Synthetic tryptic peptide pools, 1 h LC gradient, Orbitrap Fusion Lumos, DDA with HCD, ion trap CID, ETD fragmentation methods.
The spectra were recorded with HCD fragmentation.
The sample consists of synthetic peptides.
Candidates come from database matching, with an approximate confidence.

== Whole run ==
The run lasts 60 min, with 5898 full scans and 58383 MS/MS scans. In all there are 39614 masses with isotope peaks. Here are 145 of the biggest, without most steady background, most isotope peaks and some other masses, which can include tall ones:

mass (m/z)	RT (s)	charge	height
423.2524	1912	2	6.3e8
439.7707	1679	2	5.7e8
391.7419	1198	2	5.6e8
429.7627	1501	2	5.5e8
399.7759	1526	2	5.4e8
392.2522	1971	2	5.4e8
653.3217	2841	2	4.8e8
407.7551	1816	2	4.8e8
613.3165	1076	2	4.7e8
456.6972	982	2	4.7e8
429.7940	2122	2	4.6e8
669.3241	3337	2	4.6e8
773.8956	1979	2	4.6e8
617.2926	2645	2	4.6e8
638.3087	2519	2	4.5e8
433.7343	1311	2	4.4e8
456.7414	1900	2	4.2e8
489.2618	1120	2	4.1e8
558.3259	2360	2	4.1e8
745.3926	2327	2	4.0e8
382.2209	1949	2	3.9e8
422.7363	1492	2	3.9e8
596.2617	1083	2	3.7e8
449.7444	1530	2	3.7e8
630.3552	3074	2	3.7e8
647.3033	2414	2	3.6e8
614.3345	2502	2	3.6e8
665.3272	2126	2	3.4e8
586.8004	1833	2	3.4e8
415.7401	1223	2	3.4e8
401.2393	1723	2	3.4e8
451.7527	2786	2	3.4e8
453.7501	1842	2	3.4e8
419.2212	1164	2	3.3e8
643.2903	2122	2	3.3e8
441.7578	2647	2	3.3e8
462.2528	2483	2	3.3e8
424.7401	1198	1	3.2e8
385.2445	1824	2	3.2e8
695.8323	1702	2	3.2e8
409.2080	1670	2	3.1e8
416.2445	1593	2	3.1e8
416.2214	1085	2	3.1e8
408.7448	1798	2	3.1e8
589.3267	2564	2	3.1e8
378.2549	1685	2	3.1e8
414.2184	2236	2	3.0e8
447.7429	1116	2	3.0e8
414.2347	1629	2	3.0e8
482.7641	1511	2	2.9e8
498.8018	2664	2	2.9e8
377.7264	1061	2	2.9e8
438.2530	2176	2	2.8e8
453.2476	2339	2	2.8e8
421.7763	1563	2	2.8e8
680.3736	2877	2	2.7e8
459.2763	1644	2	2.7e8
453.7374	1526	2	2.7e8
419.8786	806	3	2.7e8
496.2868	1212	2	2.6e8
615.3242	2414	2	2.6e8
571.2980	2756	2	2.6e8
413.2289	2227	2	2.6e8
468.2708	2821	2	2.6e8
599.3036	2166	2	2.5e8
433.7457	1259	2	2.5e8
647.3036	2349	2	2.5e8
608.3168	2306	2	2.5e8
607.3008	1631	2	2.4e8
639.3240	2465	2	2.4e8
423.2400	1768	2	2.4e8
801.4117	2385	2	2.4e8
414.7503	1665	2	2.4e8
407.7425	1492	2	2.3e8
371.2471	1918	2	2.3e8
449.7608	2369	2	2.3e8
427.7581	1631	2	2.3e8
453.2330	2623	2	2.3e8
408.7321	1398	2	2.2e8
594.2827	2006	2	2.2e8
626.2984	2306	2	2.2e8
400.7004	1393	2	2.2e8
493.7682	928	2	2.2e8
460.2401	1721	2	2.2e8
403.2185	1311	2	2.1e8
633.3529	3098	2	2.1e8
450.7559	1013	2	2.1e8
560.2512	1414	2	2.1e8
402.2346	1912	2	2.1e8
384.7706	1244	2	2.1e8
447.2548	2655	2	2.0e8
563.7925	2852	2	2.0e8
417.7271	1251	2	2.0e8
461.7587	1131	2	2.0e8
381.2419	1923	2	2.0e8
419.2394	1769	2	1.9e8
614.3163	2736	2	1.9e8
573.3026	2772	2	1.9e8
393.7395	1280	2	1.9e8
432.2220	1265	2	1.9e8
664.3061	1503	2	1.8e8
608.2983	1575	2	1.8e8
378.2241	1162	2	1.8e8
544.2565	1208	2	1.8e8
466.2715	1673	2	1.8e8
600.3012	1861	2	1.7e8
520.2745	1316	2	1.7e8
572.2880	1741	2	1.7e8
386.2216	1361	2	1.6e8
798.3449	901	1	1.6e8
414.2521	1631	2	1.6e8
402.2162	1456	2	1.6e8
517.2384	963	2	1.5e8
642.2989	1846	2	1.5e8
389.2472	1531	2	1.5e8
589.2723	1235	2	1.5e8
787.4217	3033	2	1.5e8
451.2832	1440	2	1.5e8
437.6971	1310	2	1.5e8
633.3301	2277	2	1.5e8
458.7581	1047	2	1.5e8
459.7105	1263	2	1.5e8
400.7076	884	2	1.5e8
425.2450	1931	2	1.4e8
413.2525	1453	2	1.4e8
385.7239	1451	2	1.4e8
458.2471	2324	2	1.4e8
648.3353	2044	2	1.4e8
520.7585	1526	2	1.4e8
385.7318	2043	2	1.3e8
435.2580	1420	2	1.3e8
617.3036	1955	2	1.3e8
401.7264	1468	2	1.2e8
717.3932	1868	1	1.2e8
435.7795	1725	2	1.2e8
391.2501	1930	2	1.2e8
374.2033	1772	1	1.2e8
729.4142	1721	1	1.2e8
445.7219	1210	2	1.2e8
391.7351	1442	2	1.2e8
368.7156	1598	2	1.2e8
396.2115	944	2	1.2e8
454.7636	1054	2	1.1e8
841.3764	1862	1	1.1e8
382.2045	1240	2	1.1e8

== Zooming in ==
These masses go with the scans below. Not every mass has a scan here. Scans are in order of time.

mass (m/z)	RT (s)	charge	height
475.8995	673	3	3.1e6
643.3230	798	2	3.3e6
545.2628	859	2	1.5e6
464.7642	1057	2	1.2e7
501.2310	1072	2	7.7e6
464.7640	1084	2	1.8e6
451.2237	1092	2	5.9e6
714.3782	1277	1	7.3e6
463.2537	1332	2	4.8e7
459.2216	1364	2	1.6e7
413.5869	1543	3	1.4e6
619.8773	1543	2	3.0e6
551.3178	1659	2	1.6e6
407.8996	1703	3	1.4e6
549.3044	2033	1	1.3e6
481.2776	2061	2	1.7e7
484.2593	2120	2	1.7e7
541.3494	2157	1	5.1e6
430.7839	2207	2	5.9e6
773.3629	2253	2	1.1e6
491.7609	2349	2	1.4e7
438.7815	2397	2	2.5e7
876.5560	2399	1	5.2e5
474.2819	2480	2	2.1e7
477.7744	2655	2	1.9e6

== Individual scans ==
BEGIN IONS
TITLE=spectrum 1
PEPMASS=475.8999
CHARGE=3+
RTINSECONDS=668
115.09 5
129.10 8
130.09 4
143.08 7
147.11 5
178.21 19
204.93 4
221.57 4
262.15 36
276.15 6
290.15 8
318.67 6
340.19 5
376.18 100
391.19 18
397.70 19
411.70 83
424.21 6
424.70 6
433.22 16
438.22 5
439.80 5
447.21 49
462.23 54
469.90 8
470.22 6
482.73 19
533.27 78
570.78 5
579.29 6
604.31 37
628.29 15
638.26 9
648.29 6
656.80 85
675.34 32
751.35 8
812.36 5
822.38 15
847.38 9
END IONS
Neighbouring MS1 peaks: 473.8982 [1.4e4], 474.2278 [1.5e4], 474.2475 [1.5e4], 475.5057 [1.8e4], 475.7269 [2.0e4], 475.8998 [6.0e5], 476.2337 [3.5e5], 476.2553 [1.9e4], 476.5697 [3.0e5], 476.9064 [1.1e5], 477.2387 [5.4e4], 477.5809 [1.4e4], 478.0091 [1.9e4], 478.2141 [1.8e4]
Possible identities: {"LGDRHGDAAAAESR": "99%"}
Peak identities: {"115.09": "internal AA-CO", "143.08": "internal AA", "262.15": "y(2)", "290.15": "b(5)++", "318.67": "b(6)++", "376.18": "b(7)++", "391.19": "y(3)", "411.70": "b(8)++", "438.22": "b(9)-H2O++", "447.21": "b(9)++", "462.23": "y(4)", "469.90": "prec-H2O+++", "470.22": "prec-NH3+++", "482.73": "b(10)++", "533.27": "y(5)", "570.78": "y(11)++", "579.29": "b(5)", "604.31": "y(6)", "628.29": "y(12)++", "648.29": "y(13)-NH3++", "656.80": "y(13)++", "675.34": "y(7)", "751.35": "b(7)", "822.38": "b(8)", "847.38": "y(9)"}

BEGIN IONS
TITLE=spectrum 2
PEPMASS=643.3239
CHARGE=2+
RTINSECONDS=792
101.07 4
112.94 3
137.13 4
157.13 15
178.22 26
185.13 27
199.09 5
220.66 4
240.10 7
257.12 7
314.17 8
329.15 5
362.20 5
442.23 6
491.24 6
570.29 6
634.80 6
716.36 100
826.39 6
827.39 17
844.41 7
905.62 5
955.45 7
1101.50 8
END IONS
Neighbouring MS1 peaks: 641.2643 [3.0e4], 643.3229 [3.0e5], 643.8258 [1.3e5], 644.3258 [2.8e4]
Possible identities: {"LAEQQPQENTK": "99%"}
Peak identities: {"101.07": "Q immonium", "157.13": "a(2)", "185.13": "b(2)", "257.12": "internal QQ", "314.17": "b(3)", "329.15": "internal AEQ", "362.20": "y(3)", "442.23": "b(4)", "491.24": "y(4)", "570.29": "b(5)", "634.80": "prec-NH3++", "716.36": "y(6)", "826.39": "y(7)-H2O", "827.39": "y(7)-NH3", "844.41": "y(7)", "955.45": "y(8)-NH3", "1101.50": "y(9)"}

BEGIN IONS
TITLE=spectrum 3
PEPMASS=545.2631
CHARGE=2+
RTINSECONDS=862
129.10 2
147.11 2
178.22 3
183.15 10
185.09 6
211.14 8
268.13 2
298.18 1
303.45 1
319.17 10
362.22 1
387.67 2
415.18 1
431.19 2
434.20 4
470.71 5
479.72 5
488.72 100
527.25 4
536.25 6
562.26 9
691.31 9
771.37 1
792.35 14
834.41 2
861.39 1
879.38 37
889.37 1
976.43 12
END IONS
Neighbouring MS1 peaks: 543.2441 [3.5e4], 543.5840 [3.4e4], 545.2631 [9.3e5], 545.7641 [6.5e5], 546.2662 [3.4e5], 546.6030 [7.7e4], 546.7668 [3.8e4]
Possible identities: {"LPSTEQDSGR": "99%"}
Peak identities: {"183.15": "a(2)", "185.09": "internal PS", "211.14": "b(2)", "298.18": "b(3)", "319.17": "y(3)", "387.67": "y(7)-H2O++", "415.18": "internal PSTE", "431.19": "y(8)-H2O++", "434.20": "y(4)", "479.72": "y(9)-H2O++", "488.72": "y(9)++", "536.25": "prec-H2O++", "562.26": "y(5)", "691.31": "y(6)", "792.35": "y(7)", "879.38": "y(8)", "976.43": "y(9)"}

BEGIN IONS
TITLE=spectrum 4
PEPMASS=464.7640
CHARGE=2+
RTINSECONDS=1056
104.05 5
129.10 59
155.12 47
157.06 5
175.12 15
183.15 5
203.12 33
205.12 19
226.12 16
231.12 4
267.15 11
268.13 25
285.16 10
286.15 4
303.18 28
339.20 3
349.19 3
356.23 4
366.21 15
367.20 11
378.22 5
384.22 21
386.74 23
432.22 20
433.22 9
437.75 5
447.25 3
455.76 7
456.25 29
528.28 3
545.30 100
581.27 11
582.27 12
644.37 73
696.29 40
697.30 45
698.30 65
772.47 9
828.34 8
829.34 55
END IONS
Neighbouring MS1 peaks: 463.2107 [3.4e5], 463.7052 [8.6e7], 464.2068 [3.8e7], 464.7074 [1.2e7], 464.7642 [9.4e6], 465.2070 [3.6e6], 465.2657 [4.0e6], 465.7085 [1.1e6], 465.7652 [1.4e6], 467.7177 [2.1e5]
Possible identities: {"(ac)-NKVIEQR": "85%"}
Peak identities: {"157.06": "b(1)", "175.12": "y(1)", "267.15": "b(2)-H2O", "268.13": "b(2)-NH3", "285.16": "b(2)", "286.15": "y(2)-NH3", "303.18": "y(2)", "356.23": "a(3)", "366.21": "b(3)-H2O", "367.20": "b(3)-NH3", "378.22": "y(6)-NH3++", "384.22": "b(3)", "386.74": "y(6)++", "432.22": "y(3)", "455.76": "prec-H2O++", "456.25": "prec-NH3++", "528.28": "y(4)-NH3", "545.30": "y(4)", "644.37": "y(5)", "772.47": "y(6)"}

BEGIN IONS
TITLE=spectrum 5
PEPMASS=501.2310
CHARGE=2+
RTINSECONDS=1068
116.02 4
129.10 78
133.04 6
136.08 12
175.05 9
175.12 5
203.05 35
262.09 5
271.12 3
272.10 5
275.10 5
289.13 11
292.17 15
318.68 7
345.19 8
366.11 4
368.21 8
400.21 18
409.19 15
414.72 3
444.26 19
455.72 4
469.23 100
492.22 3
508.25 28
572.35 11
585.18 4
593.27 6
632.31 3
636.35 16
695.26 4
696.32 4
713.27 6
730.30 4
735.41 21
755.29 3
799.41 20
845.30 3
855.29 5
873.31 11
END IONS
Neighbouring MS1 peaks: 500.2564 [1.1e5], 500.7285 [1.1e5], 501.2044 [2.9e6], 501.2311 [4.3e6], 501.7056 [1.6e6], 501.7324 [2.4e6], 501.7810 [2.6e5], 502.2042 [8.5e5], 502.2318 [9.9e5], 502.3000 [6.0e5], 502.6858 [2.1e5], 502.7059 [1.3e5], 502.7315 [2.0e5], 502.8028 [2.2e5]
Possible identities: {"(ac)-C(cam)YKVSM(ox)R": "90%"}
Peak identities: {"133.04": "C(cam) immonium", "136.08": "Y immonium", "175.05": "a(1)", "175.12": "y(1)", "203.05": "b(1)", "318.68": "y(5)++", "345.19": "y(3)-CH4SO", "366.11": "b(2)", "368.21": "y(6)-CH4SO++", "400.21": "y(6)++", "409.19": "y(3)", "444.26": "y(4)-CH4SO", "469.23": "prec-CH4SO++", "492.22": "prec-H2O++", "508.25": "y(4)", "572.35": "y(5)-CH4SO", "593.27": "b(4)", "636.35": "y(5)", "735.41": "y(6)-CH4SO", "799.41": "y(6)"}

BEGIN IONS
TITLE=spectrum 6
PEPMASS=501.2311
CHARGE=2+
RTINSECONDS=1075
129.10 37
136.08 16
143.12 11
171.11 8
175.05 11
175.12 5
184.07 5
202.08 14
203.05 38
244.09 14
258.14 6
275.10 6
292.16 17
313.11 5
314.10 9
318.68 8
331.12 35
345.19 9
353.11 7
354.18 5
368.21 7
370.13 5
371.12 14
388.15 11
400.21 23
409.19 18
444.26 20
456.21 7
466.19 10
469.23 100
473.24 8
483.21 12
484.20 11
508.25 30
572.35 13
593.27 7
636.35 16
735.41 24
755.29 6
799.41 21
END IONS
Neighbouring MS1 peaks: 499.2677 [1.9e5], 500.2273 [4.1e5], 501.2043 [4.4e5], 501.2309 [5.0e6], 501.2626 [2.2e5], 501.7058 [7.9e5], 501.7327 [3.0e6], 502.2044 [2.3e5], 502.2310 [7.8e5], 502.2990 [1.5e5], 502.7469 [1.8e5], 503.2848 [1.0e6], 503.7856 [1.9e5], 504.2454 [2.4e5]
The same precursor as scan 5 and at about the same time. The peaks in common include scan 5's b(4), y(1), y(3), y(4), y(5), y(5)++, y(6) and y(6)++.
Possible identities: {"(ac)-C(cam)YKVSM(ox)R": "90%"}
Peak identities: {"136.08": "Y immonium", "175.05": "a(1)", "175.12": "y(1)", "203.05": "b(1)", "318.68": "y(5)++", "345.19": "y(3)-CH4SO", "368.21": "y(6)-CH4SO++", "400.21": "y(6)++", "409.19": "y(3)", "444.26": "y(4)-CH4SO", "469.23": "prec-CH4SO++", "508.25": "y(4)", "572.35": "y(5)-CH4SO", "593.27": "b(4)", "636.35": "y(5)", "735.41": "y(6)-CH4SO", "799.41": "y(6)"}

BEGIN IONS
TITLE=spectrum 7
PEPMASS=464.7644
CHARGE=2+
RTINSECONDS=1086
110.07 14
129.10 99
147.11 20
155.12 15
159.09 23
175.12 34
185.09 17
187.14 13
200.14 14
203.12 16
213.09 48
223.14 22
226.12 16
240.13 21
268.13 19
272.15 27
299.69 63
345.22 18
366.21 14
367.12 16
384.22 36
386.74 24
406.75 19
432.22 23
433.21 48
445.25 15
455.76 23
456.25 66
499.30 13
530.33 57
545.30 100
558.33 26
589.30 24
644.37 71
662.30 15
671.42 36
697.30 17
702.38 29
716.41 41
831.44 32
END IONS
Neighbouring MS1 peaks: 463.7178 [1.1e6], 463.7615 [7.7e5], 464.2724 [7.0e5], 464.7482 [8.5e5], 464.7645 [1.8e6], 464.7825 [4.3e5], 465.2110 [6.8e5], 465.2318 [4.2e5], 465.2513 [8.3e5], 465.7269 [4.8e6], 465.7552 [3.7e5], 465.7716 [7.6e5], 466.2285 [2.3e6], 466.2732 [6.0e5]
Same precursor as scan 4 and at about the same time. The peaks in common include that scan's b(3), y(1), y(3), y(4), y(5) and y(6)++.
Possible identities: {"(ac)-NKVIEQR": "80%"}
Peak identities: {"175.12": "y(1)", "268.13": "b(2)-NH3", "366.21": "b(3)-H2O", "384.22": "b(3)", "386.74": "y(6)++", "432.22": "y(3)", "455.76": "prec-H2O++", "456.25": "prec-NH3++", "545.30": "y(4)", "644.37": "y(5)"}

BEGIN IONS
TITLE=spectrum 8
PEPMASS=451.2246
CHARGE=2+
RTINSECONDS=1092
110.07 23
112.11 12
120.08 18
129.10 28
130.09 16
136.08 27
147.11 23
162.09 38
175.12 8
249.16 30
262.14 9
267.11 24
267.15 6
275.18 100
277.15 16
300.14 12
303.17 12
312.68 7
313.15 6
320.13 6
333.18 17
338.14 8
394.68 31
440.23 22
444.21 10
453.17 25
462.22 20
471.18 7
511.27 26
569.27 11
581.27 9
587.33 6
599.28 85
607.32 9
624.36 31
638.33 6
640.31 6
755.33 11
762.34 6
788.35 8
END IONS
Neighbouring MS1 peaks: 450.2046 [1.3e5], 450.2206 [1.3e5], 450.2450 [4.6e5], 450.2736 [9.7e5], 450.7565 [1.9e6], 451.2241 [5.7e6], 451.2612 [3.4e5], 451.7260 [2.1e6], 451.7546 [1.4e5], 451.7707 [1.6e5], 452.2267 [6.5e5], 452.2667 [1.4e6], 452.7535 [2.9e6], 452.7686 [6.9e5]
Possible identities: {"(+26)-LYHEADK": "70%"}
Peak identities: {"110.07": "H immonium", "112.11": "a(1)", "129.10": "y(1)-H2O", "130.09": "y(1)-NH3", "136.08": "Y immonium", "147.11": "y(1)", "262.14": "y(2)", "267.11": "internal HE", "275.18": "a(2)", "300.14": "y(5)++", "303.17": "b(2)", "320.13": "internal HEA-H2O", "333.18": "y(3)", "338.14": "internal HEA", "440.23": "b(3)", "444.21": "y(4)-H2O", "453.17": "internal HEAD", "462.22": "y(4)", "569.27": "b(4)", "581.27": "y(5)-H2O", "599.28": "y(5)", "640.31": "b(5)", "755.33": "b(6)", "762.34": "y(6)"}

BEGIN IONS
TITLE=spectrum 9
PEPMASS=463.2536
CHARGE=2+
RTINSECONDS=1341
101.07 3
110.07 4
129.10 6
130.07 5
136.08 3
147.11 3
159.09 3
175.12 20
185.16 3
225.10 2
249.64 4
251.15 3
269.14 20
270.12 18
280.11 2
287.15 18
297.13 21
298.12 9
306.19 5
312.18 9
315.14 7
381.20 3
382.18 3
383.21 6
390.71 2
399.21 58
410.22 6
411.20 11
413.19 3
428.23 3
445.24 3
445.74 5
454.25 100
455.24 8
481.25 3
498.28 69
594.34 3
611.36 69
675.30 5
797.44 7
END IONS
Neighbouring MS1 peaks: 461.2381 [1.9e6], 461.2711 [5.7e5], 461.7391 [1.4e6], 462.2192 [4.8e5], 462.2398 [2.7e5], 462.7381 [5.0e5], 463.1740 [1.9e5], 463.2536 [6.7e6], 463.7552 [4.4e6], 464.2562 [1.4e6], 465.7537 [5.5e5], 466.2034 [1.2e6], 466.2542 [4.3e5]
Possible identities: {"QWIVSHR": "60%", "QWLVHSR": "40%"}
Peak identities (best match): {"101.07": "a(1)", "110.07": "H immonium", "159.09": "W immonium", "175.12": "y(1)", "225.10": "internal SH", "249.64": "y(4)++", "287.15": "a(2)", "297.13": "b(2)-H2O", "298.12": "b(2)-NH3", "306.19": "y(5)++", "312.18": "y(2)", "315.14": "b(2)", "381.20": "y(3)-H2O", "382.18": "y(3)-NH3", "390.71": "y(6)-NH3++", "399.21": "y(3)", "410.22": "b(3)-H2O", "411.20": "b(3)-NH3", "428.23": "b(3)", "454.25": "prec-H2O++", "481.25": "y(4)-NH3", "498.28": "y(4)", "594.34": "y(5)-NH3", "611.36": "y(5)", "797.44": "y(6)"}

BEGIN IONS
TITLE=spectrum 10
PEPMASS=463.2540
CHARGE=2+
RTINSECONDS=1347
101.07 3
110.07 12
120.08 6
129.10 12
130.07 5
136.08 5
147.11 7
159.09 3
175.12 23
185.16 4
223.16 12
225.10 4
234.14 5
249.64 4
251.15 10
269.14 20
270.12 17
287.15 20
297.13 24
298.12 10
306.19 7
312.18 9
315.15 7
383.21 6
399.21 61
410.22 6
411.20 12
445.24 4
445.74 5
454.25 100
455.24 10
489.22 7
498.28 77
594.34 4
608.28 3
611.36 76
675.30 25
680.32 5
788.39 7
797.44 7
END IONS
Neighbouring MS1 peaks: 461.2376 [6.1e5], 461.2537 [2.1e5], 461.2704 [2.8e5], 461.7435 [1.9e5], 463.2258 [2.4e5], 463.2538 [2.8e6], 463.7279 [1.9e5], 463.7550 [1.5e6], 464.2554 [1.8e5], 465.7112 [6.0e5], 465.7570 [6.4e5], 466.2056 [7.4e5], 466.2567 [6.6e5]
Possible identities: {"QWLVHSR": "40%", "QWIVSHR": "40%"}
Peak identities (best match): {"101.07": "a(1)", "110.07": "H immonium", "159.09": "W immonium", "175.12": "y(1)", "225.10": "internal HS", "249.64": "y(4)++", "287.15": "a(2)", "297.13": "b(2)-H2O", "298.12": "b(2)-NH3", "306.19": "y(5)++", "315.15": "b(2)", "399.21": "y(3)", "410.22": "b(3)-H2O", "411.20": "b(3)-NH3", "454.25": "prec-H2O++", "498.28": "y(4)", "594.34": "y(5)-NH3", "611.36": "y(5)", "797.44": "y(6)"}

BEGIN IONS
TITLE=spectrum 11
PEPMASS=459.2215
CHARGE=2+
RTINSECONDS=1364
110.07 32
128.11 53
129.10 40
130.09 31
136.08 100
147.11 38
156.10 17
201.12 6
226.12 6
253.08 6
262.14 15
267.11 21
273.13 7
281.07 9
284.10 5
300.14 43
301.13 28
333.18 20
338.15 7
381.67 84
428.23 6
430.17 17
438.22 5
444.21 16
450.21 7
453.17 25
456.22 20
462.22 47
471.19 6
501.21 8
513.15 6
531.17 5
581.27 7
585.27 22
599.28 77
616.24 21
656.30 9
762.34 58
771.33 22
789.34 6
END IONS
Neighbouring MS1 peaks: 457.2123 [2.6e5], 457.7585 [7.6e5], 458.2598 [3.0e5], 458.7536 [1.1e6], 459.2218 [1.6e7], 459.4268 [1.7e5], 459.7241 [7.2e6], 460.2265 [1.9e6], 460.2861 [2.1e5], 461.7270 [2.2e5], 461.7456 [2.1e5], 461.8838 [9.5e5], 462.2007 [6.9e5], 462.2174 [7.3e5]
Possible identities: {"(ac)-LYHEADK": "85%"}
Peak identities: {"110.07": "H immonium", "128.11": "a(1)", "129.10": "y(1)-H2O", "130.09": "y(1)-NH3", "136.08": "Y immonium", "147.11": "y(1)", "156.10": "b(1)", "262.14": "y(2)", "267.11": "internal HE", "273.13": "internal YH-CO", "300.14": "y(5)++", "301.13": "internal YH", "333.18": "y(3)", "338.15": "internal HEA", "381.67": "y(6)++", "428.23": "a(3)", "430.17": "internal YHE", "438.22": "b(3)-H2O", "444.21": "y(4)-H2O", "450.21": "prec-H2O++", "453.17": "internal HEAD", "456.22": "b(3)", "462.22": "y(4)", "501.21": "internal YHEA", "581.27": "y(5)-H2O", "585.27": "b(4)", "599.28": "y(5)", "656.30": "b(5)", "762.34": "y(6)", "771.33": "b(6)"}

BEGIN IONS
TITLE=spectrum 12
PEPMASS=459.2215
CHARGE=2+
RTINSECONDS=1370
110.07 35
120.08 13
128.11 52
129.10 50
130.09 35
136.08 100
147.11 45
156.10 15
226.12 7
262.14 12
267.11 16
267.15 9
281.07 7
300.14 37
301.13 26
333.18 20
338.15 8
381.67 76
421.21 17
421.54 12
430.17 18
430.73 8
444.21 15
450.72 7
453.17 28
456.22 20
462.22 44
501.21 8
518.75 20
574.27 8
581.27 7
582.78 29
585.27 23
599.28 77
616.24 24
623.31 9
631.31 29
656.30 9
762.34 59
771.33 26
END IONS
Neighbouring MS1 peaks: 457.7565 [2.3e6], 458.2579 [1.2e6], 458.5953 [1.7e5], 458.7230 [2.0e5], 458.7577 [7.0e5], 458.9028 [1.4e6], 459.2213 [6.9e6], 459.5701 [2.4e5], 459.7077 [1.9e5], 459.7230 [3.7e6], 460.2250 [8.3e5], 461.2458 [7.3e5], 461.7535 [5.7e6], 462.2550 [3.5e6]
Same precursor as scan 11 and at about the same time. The peaks in common include scan 11's y(1), y(2), y(3), y(4), y(5), y(5)++, y(6) and y(6)++.
Possible identities: {"(ac)-LYHEADK": "90%"}
Peak identities: {"110.07": "H immonium", "128.11": "a(1)", "129.10": "y(1)-H2O", "130.09": "y(1)-NH3", "136.08": "Y immonium", "147.11": "y(1)", "156.10": "b(1)", "262.14": "y(2)", "267.11": "internal HE", "300.14": "y(5)++", "301.13": "internal YH", "333.18": "y(3)", "338.15": "internal HEA", "381.67": "y(6)++", "430.17": "internal YHE", "444.21": "y(4)-H2O", "453.17": "internal HEAD", "456.22": "b(3)", "462.22": "y(4)", "501.21": "internal YHEA", "581.27": "y(5)-H2O", "585.27": "b(4)", "599.28": "y(5)", "762.34": "y(6)", "771.33": "b(6)"}

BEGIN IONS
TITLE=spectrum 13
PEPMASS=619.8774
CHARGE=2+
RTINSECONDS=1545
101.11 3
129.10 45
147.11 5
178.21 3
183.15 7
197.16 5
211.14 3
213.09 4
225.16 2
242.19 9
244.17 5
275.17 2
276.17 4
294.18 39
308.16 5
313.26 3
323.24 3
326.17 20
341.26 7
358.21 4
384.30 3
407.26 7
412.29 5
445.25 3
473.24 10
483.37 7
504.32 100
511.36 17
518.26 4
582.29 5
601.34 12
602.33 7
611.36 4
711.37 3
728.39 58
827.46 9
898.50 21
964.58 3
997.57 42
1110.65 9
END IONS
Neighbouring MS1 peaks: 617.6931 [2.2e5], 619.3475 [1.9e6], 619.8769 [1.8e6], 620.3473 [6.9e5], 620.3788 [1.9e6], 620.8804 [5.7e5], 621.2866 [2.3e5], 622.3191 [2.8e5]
Possible identities: {"KIVAVPLNEQK": "99%"}
Peak identities: {"101.11": "a(1)", "129.10": "y(1)-H2O", "147.11": "y(1)", "183.15": "internal PL-CO", "211.14": "internal PL", "225.16": "b(2)-NH3", "242.19": "b(2)", "275.17": "y(2)", "313.26": "a(3)", "323.24": "b(3)-H2O", "341.26": "b(3)", "412.29": "b(4)", "483.37": "a(5)", "511.36": "b(5)", "518.26": "y(4)", "582.29": "internal PLNEQ", "611.36": "prec-NH3++", "711.37": "y(6)-NH3", "728.39": "y(6)", "827.46": "y(7)", "898.50": "y(8)", "964.58": "b(9)", "997.57": "y(9)", "1110.65": "y(10)"}

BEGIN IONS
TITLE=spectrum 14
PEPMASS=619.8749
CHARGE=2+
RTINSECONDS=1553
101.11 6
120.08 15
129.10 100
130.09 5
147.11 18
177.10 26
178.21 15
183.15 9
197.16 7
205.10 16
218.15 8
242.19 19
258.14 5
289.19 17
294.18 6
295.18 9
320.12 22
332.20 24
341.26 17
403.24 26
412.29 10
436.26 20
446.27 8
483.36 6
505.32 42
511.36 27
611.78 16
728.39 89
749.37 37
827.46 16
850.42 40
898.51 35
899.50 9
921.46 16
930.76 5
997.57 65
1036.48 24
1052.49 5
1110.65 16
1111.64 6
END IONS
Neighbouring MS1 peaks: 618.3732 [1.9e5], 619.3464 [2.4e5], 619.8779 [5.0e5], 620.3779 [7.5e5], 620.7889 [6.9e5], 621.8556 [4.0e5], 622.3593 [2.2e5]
The same precursor as scan 13 and at about the same time. The peaks in common include scan 13's b(4), b(5), y(1), y(6), y(7), y(8), y(9) and y(10).
Possible identities: {"KIVAVPLNEQK": "99%"}
Peak identities: {"101.11": "a(1)", "129.10": "y(1)-H2O", "130.09": "y(1)-NH3", "147.11": "y(1)", "242.19": "b(2)", "258.14": "y(2)-NH3", "341.26": "b(3)", "412.29": "b(4)", "511.36": "b(5)", "728.39": "y(6)", "827.46": "y(7)", "898.51": "y(8)", "997.57": "y(9)", "1110.65": "y(10)"}

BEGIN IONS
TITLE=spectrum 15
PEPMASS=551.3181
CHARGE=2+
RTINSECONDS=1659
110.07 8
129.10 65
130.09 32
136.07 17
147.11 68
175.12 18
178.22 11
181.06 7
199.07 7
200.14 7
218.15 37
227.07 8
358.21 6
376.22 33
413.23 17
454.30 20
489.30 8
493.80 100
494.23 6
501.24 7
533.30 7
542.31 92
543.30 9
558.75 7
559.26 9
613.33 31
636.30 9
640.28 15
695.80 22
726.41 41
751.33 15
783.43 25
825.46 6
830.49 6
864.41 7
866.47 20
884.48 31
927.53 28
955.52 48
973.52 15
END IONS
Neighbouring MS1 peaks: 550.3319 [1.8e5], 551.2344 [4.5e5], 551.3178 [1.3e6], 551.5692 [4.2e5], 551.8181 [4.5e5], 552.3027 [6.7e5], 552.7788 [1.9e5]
Possible identities: {"DRDLLIGTAK": "99%"}
Peak identities: {"129.10": "y(1)-H2O", "130.09": "y(1)-NH3", "147.11": "y(1)", "200.14": "y(2)-H2O", "218.15": "y(2)", "358.21": "y(4)-H2O", "376.22": "y(4)", "489.30": "y(5)", "493.80": "y(9)++", "542.31": "prec-H2O++", "613.33": "b(5)", "726.41": "b(6)", "783.43": "b(7)", "830.49": "y(8)", "866.47": "b(8)-H2O", "884.48": "b(8)", "927.53": "a(9)", "955.52": "b(9)"}

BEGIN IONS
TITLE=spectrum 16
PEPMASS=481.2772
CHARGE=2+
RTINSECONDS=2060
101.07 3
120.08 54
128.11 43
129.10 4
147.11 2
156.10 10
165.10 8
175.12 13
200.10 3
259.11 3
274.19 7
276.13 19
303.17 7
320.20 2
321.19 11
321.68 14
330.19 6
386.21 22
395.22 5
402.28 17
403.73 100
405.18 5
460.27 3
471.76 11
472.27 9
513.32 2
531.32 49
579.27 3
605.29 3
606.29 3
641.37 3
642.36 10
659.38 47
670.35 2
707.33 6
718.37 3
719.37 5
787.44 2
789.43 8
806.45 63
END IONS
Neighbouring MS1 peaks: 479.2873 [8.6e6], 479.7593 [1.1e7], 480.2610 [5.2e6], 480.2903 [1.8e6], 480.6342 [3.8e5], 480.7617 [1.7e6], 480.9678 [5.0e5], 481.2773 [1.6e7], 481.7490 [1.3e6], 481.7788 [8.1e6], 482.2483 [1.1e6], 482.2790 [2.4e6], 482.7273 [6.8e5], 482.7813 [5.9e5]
Possible identities: {"(ac)-IFQEKVR": "80%"}
Peak identities: {"101.07": "Q immonium", "120.08": "F immonium", "128.11": "a(1)", "156.10": "b(1)", "175.12": "y(1)", "274.19": "y(2)", "276.13": "internal FQ", "303.17": "b(2)", "321.19": "y(5)-H2O++", "321.68": "y(5)-NH3++", "330.19": "y(5)++", "395.22": "y(6)-NH3++", "402.28": "y(3)", "403.73": "y(6)++", "405.18": "internal FQE", "472.27": "prec-H2O++", "513.32": "y(4)-H2O", "531.32": "y(4)", "641.37": "y(5)-H2O", "642.36": "y(5)-NH3", "659.38": "y(5)", "670.35": "b(5)-H2O", "789.43": "y(6)-NH3", "806.45": "y(6)"}

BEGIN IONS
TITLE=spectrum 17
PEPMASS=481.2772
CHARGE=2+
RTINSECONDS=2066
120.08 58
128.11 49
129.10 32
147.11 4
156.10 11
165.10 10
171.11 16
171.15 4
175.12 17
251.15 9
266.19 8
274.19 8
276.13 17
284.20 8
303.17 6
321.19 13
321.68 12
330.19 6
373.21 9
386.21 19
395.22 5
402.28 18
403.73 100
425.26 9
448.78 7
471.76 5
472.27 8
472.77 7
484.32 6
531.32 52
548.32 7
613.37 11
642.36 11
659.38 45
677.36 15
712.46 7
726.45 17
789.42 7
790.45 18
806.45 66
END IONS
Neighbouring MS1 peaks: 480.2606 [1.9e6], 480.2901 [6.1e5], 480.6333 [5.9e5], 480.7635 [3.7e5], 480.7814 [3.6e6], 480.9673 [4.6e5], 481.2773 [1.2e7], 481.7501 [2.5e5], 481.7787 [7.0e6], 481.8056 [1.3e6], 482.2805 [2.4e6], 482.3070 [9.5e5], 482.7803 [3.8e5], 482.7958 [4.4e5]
Possible identities: {"(ac)-IFQEKVR": "80%"}
Peak identities: {"120.08": "F immonium", "128.11": "a(1)", "156.10": "b(1)", "175.12": "y(1)", "274.19": "y(2)", "276.13": "internal FQ", "303.17": "b(2)", "321.19": "y(5)-H2O++", "321.68": "y(5)-NH3++", "330.19": "y(5)++", "395.22": "y(6)-NH3++", "402.28": "y(3)", "403.73": "y(6)++", "472.27": "prec-H2O++", "472.77": "prec-NH3++", "531.32": "y(4)", "642.36": "y(5)-NH3", "659.38": "y(5)", "789.42": "y(6)-NH3", "806.45": "y(6)"}

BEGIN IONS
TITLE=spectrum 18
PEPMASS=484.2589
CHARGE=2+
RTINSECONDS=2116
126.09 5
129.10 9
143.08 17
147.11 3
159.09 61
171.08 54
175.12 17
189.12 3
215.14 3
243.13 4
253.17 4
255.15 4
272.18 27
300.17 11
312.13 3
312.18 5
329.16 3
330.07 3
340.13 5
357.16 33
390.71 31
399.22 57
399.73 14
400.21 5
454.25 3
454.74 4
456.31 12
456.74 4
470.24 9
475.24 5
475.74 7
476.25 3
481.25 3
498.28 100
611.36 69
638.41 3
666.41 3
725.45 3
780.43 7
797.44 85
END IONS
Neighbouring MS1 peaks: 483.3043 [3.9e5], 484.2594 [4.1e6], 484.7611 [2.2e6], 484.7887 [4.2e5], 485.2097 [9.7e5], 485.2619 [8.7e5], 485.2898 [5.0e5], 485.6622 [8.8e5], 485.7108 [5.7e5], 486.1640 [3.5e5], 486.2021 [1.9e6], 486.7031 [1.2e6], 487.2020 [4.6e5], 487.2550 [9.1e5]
Possible identities: {"(ac)-QWIVSHR": "90%"}
Peak identities: {"143.08": "a(1)", "159.09": "W immonium", "171.08": "b(1)", "175.12": "y(1)", "272.18": "internal WI-CO", "300.17": "internal WI", "312.18": "y(2)", "329.16": "a(2)", "340.13": "b(2)-NH3", "357.16": "b(2)", "390.71": "y(6)-NH3++", "470.24": "b(3)", "475.74": "prec-NH3++", "481.25": "y(4)-NH3", "498.28": "y(4)", "611.36": "y(5)", "797.44": "y(6)"}

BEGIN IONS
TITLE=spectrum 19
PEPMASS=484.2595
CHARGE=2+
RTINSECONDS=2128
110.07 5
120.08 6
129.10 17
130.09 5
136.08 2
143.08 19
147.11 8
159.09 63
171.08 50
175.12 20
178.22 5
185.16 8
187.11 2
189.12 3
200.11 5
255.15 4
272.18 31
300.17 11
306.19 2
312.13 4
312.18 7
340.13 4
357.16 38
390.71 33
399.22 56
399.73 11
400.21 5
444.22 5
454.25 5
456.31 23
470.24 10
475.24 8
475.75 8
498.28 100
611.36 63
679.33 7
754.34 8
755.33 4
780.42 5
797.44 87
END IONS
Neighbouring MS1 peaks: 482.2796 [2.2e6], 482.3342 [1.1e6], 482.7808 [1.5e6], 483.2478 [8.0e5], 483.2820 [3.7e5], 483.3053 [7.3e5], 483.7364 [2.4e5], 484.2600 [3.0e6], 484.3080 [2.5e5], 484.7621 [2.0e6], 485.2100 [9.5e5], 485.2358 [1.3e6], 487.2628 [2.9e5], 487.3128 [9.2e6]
The same precursor as scan 18 and at about the same time. Recurring here: that scan's b(1), b(2), b(3), y(1), y(2), y(4), y(5) and y(6).
Possible identities: {"(ac)-QWIVSHR": "90%"}
Peak identities: {"110.07": "H immonium", "143.08": "a(1)", "159.09": "W immonium", "171.08": "b(1)", "175.12": "y(1)", "187.11": "internal VS", "272.18": "internal WI-CO", "300.17": "internal WI", "306.19": "y(5)++", "312.18": "y(2)", "340.13": "b(2)-NH3", "357.16": "b(2)", "390.71": "y(6)-NH3++", "470.24": "b(3)", "475.75": "prec-NH3++", "498.28": "y(4)", "611.36": "y(5)", "780.42": "y(6)-NH3", "797.44": "y(6)"}

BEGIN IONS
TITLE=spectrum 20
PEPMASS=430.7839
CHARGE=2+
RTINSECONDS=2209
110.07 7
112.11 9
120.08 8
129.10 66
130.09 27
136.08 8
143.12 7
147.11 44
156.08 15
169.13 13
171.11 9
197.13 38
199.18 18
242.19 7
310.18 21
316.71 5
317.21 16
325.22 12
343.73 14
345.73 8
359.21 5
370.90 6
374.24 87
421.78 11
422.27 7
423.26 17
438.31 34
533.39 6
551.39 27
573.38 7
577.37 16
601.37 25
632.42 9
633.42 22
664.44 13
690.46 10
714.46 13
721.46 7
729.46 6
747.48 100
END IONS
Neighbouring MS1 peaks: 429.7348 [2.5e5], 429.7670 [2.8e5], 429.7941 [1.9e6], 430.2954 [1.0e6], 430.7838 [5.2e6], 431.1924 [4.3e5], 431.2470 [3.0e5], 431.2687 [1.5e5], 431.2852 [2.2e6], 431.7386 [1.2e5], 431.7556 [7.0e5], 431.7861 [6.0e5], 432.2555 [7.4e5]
Possible identities: unidentified

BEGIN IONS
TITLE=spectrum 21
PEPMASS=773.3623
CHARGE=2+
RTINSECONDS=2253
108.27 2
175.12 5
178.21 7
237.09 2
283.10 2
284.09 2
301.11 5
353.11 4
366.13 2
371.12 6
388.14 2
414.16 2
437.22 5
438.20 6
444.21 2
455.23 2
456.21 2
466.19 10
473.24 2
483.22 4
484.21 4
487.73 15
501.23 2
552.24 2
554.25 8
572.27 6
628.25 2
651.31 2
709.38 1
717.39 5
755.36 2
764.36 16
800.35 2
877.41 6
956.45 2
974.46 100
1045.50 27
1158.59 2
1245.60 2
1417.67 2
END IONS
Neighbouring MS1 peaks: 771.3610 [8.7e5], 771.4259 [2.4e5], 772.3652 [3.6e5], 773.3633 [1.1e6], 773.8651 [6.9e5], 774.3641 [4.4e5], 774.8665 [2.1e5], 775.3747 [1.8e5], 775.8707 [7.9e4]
Possible identities: {"QGDSLAPPEVDFDR": "99%"}
Peak identities: {"175.12": "y(1)", "283.10": "b(3)-H2O", "284.09": "b(3)-NH3", "301.11": "b(3)", "371.12": "b(4)-NH3", "388.14": "b(4)", "437.22": "y(3)", "473.24": "a(5)", "483.22": "b(5)-H2O", "484.21": "b(5)-NH3", "487.73": "y(8)++", "501.23": "b(5)", "552.24": "y(4)", "554.25": "b(6)-H2O", "572.27": "b(6)", "651.31": "y(5)", "764.36": "prec-H2O++", "877.41": "y(7)", "956.45": "y(8)-H2O", "974.46": "y(8)", "1045.50": "y(9)", "1158.59": "y(10)", "1245.60": "y(11)", "1417.67": "y(13)"}

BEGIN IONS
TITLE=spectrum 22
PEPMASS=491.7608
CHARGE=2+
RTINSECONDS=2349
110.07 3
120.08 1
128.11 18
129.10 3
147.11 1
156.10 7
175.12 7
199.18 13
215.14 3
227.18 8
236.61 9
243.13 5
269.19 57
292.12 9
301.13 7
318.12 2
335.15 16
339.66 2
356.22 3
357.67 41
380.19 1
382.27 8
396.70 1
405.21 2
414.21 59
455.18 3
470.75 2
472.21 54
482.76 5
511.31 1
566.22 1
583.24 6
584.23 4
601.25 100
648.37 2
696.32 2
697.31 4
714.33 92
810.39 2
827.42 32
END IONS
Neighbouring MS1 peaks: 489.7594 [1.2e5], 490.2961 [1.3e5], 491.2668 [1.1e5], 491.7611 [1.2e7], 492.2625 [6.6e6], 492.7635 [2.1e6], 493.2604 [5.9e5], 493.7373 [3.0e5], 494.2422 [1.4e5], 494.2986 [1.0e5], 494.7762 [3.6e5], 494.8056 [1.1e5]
Possible identities: {"(ac)-LLLEHC(cam)R": "85%"}
Peak identities: {"110.07": "H immonium", "128.11": "a(1)", "156.10": "b(1)", "175.12": "y(1)", "199.18": "internal LL-CO", "215.14": "internal LE-CO", "227.18": "internal LL", "243.13": "internal LE", "269.19": "b(2)", "292.12": "y(4)-H2O++", "301.13": "y(4)++", "318.12": "y(2)-NH3", "335.15": "y(2)", "356.22": "internal LLE", "357.67": "y(5)++", "380.19": "internal LEH", "382.27": "b(3)", "405.21": "y(6)-H2O++", "414.21": "y(6)++", "455.18": "y(3)-NH3", "472.21": "y(3)", "482.76": "prec-H2O++", "511.31": "b(4)", "583.24": "y(4)-H2O", "601.25": "y(4)", "648.37": "b(5)", "696.32": "y(5)-H2O", "697.31": "y(5)-NH3", "714.33": "y(5)", "810.39": "y(6)-NH3", "827.42": "y(6)"}

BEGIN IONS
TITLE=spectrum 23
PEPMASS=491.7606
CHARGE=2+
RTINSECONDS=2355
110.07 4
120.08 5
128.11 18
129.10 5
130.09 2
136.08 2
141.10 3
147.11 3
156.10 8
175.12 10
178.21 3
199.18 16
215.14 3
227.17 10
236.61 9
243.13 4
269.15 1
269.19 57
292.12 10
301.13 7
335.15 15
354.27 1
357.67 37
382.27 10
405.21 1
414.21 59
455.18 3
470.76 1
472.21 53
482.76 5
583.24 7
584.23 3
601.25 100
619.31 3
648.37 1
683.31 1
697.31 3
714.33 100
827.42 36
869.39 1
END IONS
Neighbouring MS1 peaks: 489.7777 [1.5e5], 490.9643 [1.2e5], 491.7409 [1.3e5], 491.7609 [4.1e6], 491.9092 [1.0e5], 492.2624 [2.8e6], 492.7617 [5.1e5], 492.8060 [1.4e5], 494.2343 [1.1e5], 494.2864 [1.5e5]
Same precursor as scan 22 and at about the same time. The peaks in common include that scan's y(2), y(3), y(4), y(4)++, y(5), y(5)++, y(6) and y(6)++.
Possible identities: {"(ac)-LLLEHC(cam)R": "85%"}
Peak identities: {"110.07": "H immonium", "128.11": "a(1)", "156.10": "b(1)", "175.12": "y(1)", "199.18": "internal LL-CO", "215.14": "internal LE-CO", "227.17": "internal LL", "243.13": "internal LE", "269.19": "b(2)", "292.12": "y(4)-H2O++", "301.13": "y(4)++", "335.15": "y(2)", "354.27": "a(3)", "357.67": "y(5)++", "382.27": "b(3)", "405.21": "y(6)-H2O++", "414.21": "y(6)++", "455.18": "y(3)-NH3", "472.21": "y(3)", "482.76": "prec-H2O++", "583.24": "y(4)-H2O", "601.25": "y(4)", "648.37": "b(5)", "697.31": "y(5)-NH3", "714.33": "y(5)", "827.42": "y(6)"}

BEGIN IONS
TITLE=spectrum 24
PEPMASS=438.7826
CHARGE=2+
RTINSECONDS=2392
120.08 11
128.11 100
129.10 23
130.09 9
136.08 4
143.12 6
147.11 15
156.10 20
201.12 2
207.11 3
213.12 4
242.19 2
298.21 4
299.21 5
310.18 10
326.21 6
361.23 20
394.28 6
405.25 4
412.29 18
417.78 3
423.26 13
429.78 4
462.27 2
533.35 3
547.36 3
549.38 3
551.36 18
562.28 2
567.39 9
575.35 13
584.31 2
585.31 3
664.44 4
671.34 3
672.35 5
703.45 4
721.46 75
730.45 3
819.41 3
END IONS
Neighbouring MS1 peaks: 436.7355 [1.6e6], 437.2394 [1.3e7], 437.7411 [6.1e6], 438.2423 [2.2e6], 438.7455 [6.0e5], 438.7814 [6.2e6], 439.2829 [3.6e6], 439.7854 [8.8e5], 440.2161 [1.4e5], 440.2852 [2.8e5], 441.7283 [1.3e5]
Possible identities: {"(ac)-IGIKLYK": "85%"}
Peak identities: {"128.11": "a(1)", "129.10": "y(1)-H2O", "130.09": "y(1)-NH3", "136.08": "Y immonium", "147.11": "y(1)", "156.10": "b(1)", "213.12": "b(2)", "242.19": "internal IK", "298.21": "a(3)", "299.21": "internal GIK", "310.18": "y(2)", "326.21": "b(3)", "361.23": "y(6)++", "405.25": "y(3)-H2O", "412.29": "internal GIKL", "423.26": "y(3)", "429.78": "prec-H2O++", "533.35": "y(4)-H2O", "549.38": "b(5)-H2O", "551.36": "y(4)", "567.39": "b(5)", "664.44": "y(5)", "721.46": "y(6)", "730.45": "b(6)"}

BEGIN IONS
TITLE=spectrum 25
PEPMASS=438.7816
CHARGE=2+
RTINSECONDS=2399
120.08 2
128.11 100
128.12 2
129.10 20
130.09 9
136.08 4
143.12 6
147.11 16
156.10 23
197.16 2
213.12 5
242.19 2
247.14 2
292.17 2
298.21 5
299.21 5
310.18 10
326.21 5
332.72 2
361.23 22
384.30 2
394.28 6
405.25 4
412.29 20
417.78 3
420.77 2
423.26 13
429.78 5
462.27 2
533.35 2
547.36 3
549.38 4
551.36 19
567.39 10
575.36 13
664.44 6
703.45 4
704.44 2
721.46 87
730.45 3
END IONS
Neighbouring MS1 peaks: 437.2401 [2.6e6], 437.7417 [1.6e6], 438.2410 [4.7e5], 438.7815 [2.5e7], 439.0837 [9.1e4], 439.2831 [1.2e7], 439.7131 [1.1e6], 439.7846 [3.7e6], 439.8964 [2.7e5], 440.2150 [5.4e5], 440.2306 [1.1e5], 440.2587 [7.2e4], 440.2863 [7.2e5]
The same precursor as scan 24 and at about the same time. Shared peaks include scan 24's b(6), y(1), y(2), y(3), y(4), y(5), y(6) and y(6)++.
Possible identities: {"(ac)-IGIKLYK": "85%"}
Peak identities: {"128.11": "a(1)", "129.10": "y(1)-H2O", "130.09": "y(1)-NH3", "136.08": "Y immonium", "147.11": "y(1)", "156.10": "b(1)", "213.12": "b(2)", "242.19": "internal IK", "292.17": "y(2)-H2O", "298.21": "a(3)", "299.21": "internal GIK", "310.18": "y(2)", "326.21": "b(3)", "332.72": "y(5)++", "361.23": "y(6)++", "405.25": "y(3)-H2O", "412.29": "internal GIKL", "423.26": "y(3)", "429.78": "prec-H2O++", "533.35": "y(4)-H2O", "549.38": "b(5)-H2O", "551.36": "y(4)", "567.39": "b(5)", "664.44": "y(5)", "704.44": "y(6)-NH3", "721.46": "y(6)", "730.45": "b(6)"}

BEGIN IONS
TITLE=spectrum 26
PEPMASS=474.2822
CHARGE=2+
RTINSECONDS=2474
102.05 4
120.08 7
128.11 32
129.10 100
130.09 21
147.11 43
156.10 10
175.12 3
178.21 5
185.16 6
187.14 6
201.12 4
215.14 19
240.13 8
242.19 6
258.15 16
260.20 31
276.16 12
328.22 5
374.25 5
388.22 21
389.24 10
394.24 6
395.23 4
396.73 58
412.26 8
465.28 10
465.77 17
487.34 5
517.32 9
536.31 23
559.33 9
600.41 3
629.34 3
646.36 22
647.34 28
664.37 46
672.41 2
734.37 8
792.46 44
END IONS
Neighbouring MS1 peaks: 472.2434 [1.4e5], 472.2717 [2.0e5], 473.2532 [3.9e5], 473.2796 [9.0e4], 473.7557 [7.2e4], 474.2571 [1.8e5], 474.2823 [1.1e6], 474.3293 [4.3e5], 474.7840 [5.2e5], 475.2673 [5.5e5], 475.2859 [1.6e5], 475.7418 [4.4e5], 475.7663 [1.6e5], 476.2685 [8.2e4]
Possible identities: {"(ac)-LKQFLEK": "90%"}
Peak identities: {"102.05": "E immonium", "120.08": "F immonium", "128.11": "a(1)", "129.10": "y(1)-H2O", "130.09": "y(1)-NH3", "147.11": "y(1)", "156.10": "b(1)", "258.15": "y(2)-H2O", "276.16": "y(2)", "388.22": "y(6)-NH3++", "389.24": "y(3)", "394.24": "b(3)-H2O", "395.23": "b(3)-NH3", "396.73": "y(6)++", "412.26": "b(3)", "465.28": "prec-H2O++", "465.77": "prec-NH3++", "517.32": "internal KQFL", "536.31": "y(4)", "559.33": "b(4)", "646.36": "y(5)-H2O", "647.34": "y(5)-NH3", "664.37": "y(5)", "672.41": "b(5)", "792.46": "y(6)"}

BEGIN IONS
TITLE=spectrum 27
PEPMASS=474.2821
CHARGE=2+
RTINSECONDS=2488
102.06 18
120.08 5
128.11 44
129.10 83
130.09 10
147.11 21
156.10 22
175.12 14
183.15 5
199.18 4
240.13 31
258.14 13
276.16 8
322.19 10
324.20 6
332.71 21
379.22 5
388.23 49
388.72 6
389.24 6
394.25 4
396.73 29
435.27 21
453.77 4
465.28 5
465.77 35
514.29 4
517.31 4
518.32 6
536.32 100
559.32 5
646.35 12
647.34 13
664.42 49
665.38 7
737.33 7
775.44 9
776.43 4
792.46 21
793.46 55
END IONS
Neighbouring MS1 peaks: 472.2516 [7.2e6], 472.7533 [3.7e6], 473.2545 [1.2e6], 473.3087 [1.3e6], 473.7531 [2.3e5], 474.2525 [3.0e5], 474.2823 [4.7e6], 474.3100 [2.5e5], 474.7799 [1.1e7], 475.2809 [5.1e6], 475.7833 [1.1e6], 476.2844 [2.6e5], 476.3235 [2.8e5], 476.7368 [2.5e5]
The same precursor as scan 26 and at about the same time. The peaks in common include that scan's b(1), b(4), y(1), y(2), y(3), y(6) and y(6)++.
Possible identities: {"(ac)-LKQFLEK": "90%"}
Peak identities: {"102.06": "E immonium", "120.08": "F immonium", "128.11": "a(1)", "129.10": "y(1)-H2O", "130.09": "y(1)-NH3", "147.11": "y(1)", "156.10": "b(1)", "258.14": "y(2)-H2O", "276.16": "y(2)", "388.23": "y(6)-NH3++", "389.24": "y(3)", "394.25": "b(3)-H2O", "396.73": "y(6)++", "465.28": "prec-H2O++", "465.77": "prec-NH3++", "517.31": "internal KQFL", "559.32": "b(4)", "646.35": "y(5)-H2O", "647.34": "y(5)-NH3", "775.44": "y(6)-NH3", "792.46": "y(6)"}

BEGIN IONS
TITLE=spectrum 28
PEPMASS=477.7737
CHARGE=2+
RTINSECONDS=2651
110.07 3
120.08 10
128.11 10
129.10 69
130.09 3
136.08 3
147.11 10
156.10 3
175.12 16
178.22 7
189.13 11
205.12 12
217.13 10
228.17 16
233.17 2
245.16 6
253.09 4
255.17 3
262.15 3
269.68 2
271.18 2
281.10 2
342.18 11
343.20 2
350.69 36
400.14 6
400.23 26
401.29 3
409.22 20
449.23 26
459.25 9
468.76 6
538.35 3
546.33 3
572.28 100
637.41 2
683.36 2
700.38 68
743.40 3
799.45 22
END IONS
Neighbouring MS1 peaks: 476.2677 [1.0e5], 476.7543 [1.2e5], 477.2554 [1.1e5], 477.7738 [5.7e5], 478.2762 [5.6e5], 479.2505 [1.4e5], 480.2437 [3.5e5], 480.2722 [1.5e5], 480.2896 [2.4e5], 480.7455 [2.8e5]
Possible identities: {"(ac)-LVKYFSR": "85%"}
Peak identities: {"120.08": "F immonium", "128.11": "a(1)", "136.08": "Y immonium", "156.10": "b(1)", "175.12": "y(1)", "228.17": "internal VK", "255.17": "b(2)", "262.15": "y(2)", "342.18": "y(5)-NH3++", "350.69": "y(5)++", "400.23": "y(6)++", "409.22": "y(3)", "546.33": "b(4)", "572.28": "y(4)", "683.36": "y(5)-NH3", "700.38": "y(5)", "799.45": "y(6)"}

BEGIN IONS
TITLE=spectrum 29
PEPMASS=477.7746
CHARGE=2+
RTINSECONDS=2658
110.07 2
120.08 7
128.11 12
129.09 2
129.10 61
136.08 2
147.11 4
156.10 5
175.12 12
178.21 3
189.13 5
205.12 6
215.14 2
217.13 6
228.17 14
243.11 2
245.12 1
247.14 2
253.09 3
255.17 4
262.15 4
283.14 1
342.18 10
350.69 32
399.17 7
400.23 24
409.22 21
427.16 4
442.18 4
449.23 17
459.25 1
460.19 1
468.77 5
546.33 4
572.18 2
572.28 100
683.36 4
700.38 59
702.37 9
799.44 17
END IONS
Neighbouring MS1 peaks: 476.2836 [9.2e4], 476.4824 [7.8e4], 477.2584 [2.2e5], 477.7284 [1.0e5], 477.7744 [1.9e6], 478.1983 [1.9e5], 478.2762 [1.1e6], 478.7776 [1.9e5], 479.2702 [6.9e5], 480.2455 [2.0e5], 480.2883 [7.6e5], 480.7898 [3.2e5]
The same precursor as scan 28 and at about the same time. Shared peaks include scan 28's y(1), y(2), y(3), y(4), y(5), y(5)++, y(6) and y(6)++.
Possible identities: {"(ac)-LVKYFSR": "85%"}
Peak identities: {"120.08": "F immonium", "128.11": "a(1)", "136.08": "Y immonium", "156.10": "b(1)", "175.12": "y(1)", "228.17": "internal VK", "245.12": "y(2)-NH3", "255.17": "b(2)", "262.15": "y(2)", "342.18": "y(5)-NH3++", "350.69": "y(5)++", "400.23": "y(6)++", "409.22": "y(3)", "468.77": "prec-H2O++", "546.33": "b(4)", "572.28": "y(4)", "683.36": "y(5)-NH3", "700.38": "y(5)", "799.44": "y(6)"}

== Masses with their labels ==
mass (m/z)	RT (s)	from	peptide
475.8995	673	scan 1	LGDRHGDAAAAESR
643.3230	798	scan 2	LAEQQPQENTK
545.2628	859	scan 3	LPSTEQDSGR
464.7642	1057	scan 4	(ac)-NKVIEQR
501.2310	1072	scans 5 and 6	(ac)-C(cam)YKVSM(ox)R
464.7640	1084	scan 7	(ac)-NKVIEQR (uncertain)
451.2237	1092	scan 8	(+26)-LYHEADK (uncertain)
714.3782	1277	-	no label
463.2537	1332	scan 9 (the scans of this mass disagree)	QWIVSHR (uncertain)
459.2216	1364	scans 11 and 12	(ac)-LYHEADK
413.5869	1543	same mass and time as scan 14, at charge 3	KIVAVPLNEQK
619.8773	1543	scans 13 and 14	KIVAVPLNEQK
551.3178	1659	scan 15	DRDLLIGTAK
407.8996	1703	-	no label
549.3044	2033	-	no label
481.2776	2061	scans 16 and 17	(ac)-IFQEKVR (uncertain)
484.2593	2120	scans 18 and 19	(ac)-QWIVSHR
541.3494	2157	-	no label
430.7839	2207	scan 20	no label
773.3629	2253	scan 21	QGDSLAPPEVDFDR
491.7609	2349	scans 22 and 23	(ac)-LLLEHC(cam)R
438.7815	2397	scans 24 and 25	(ac)-IGIKLYK
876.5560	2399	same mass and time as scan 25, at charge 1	(ac)-IGIKLYK
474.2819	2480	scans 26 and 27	(ac)-LKQFLEK
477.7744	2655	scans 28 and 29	(ac)-LVKYFSR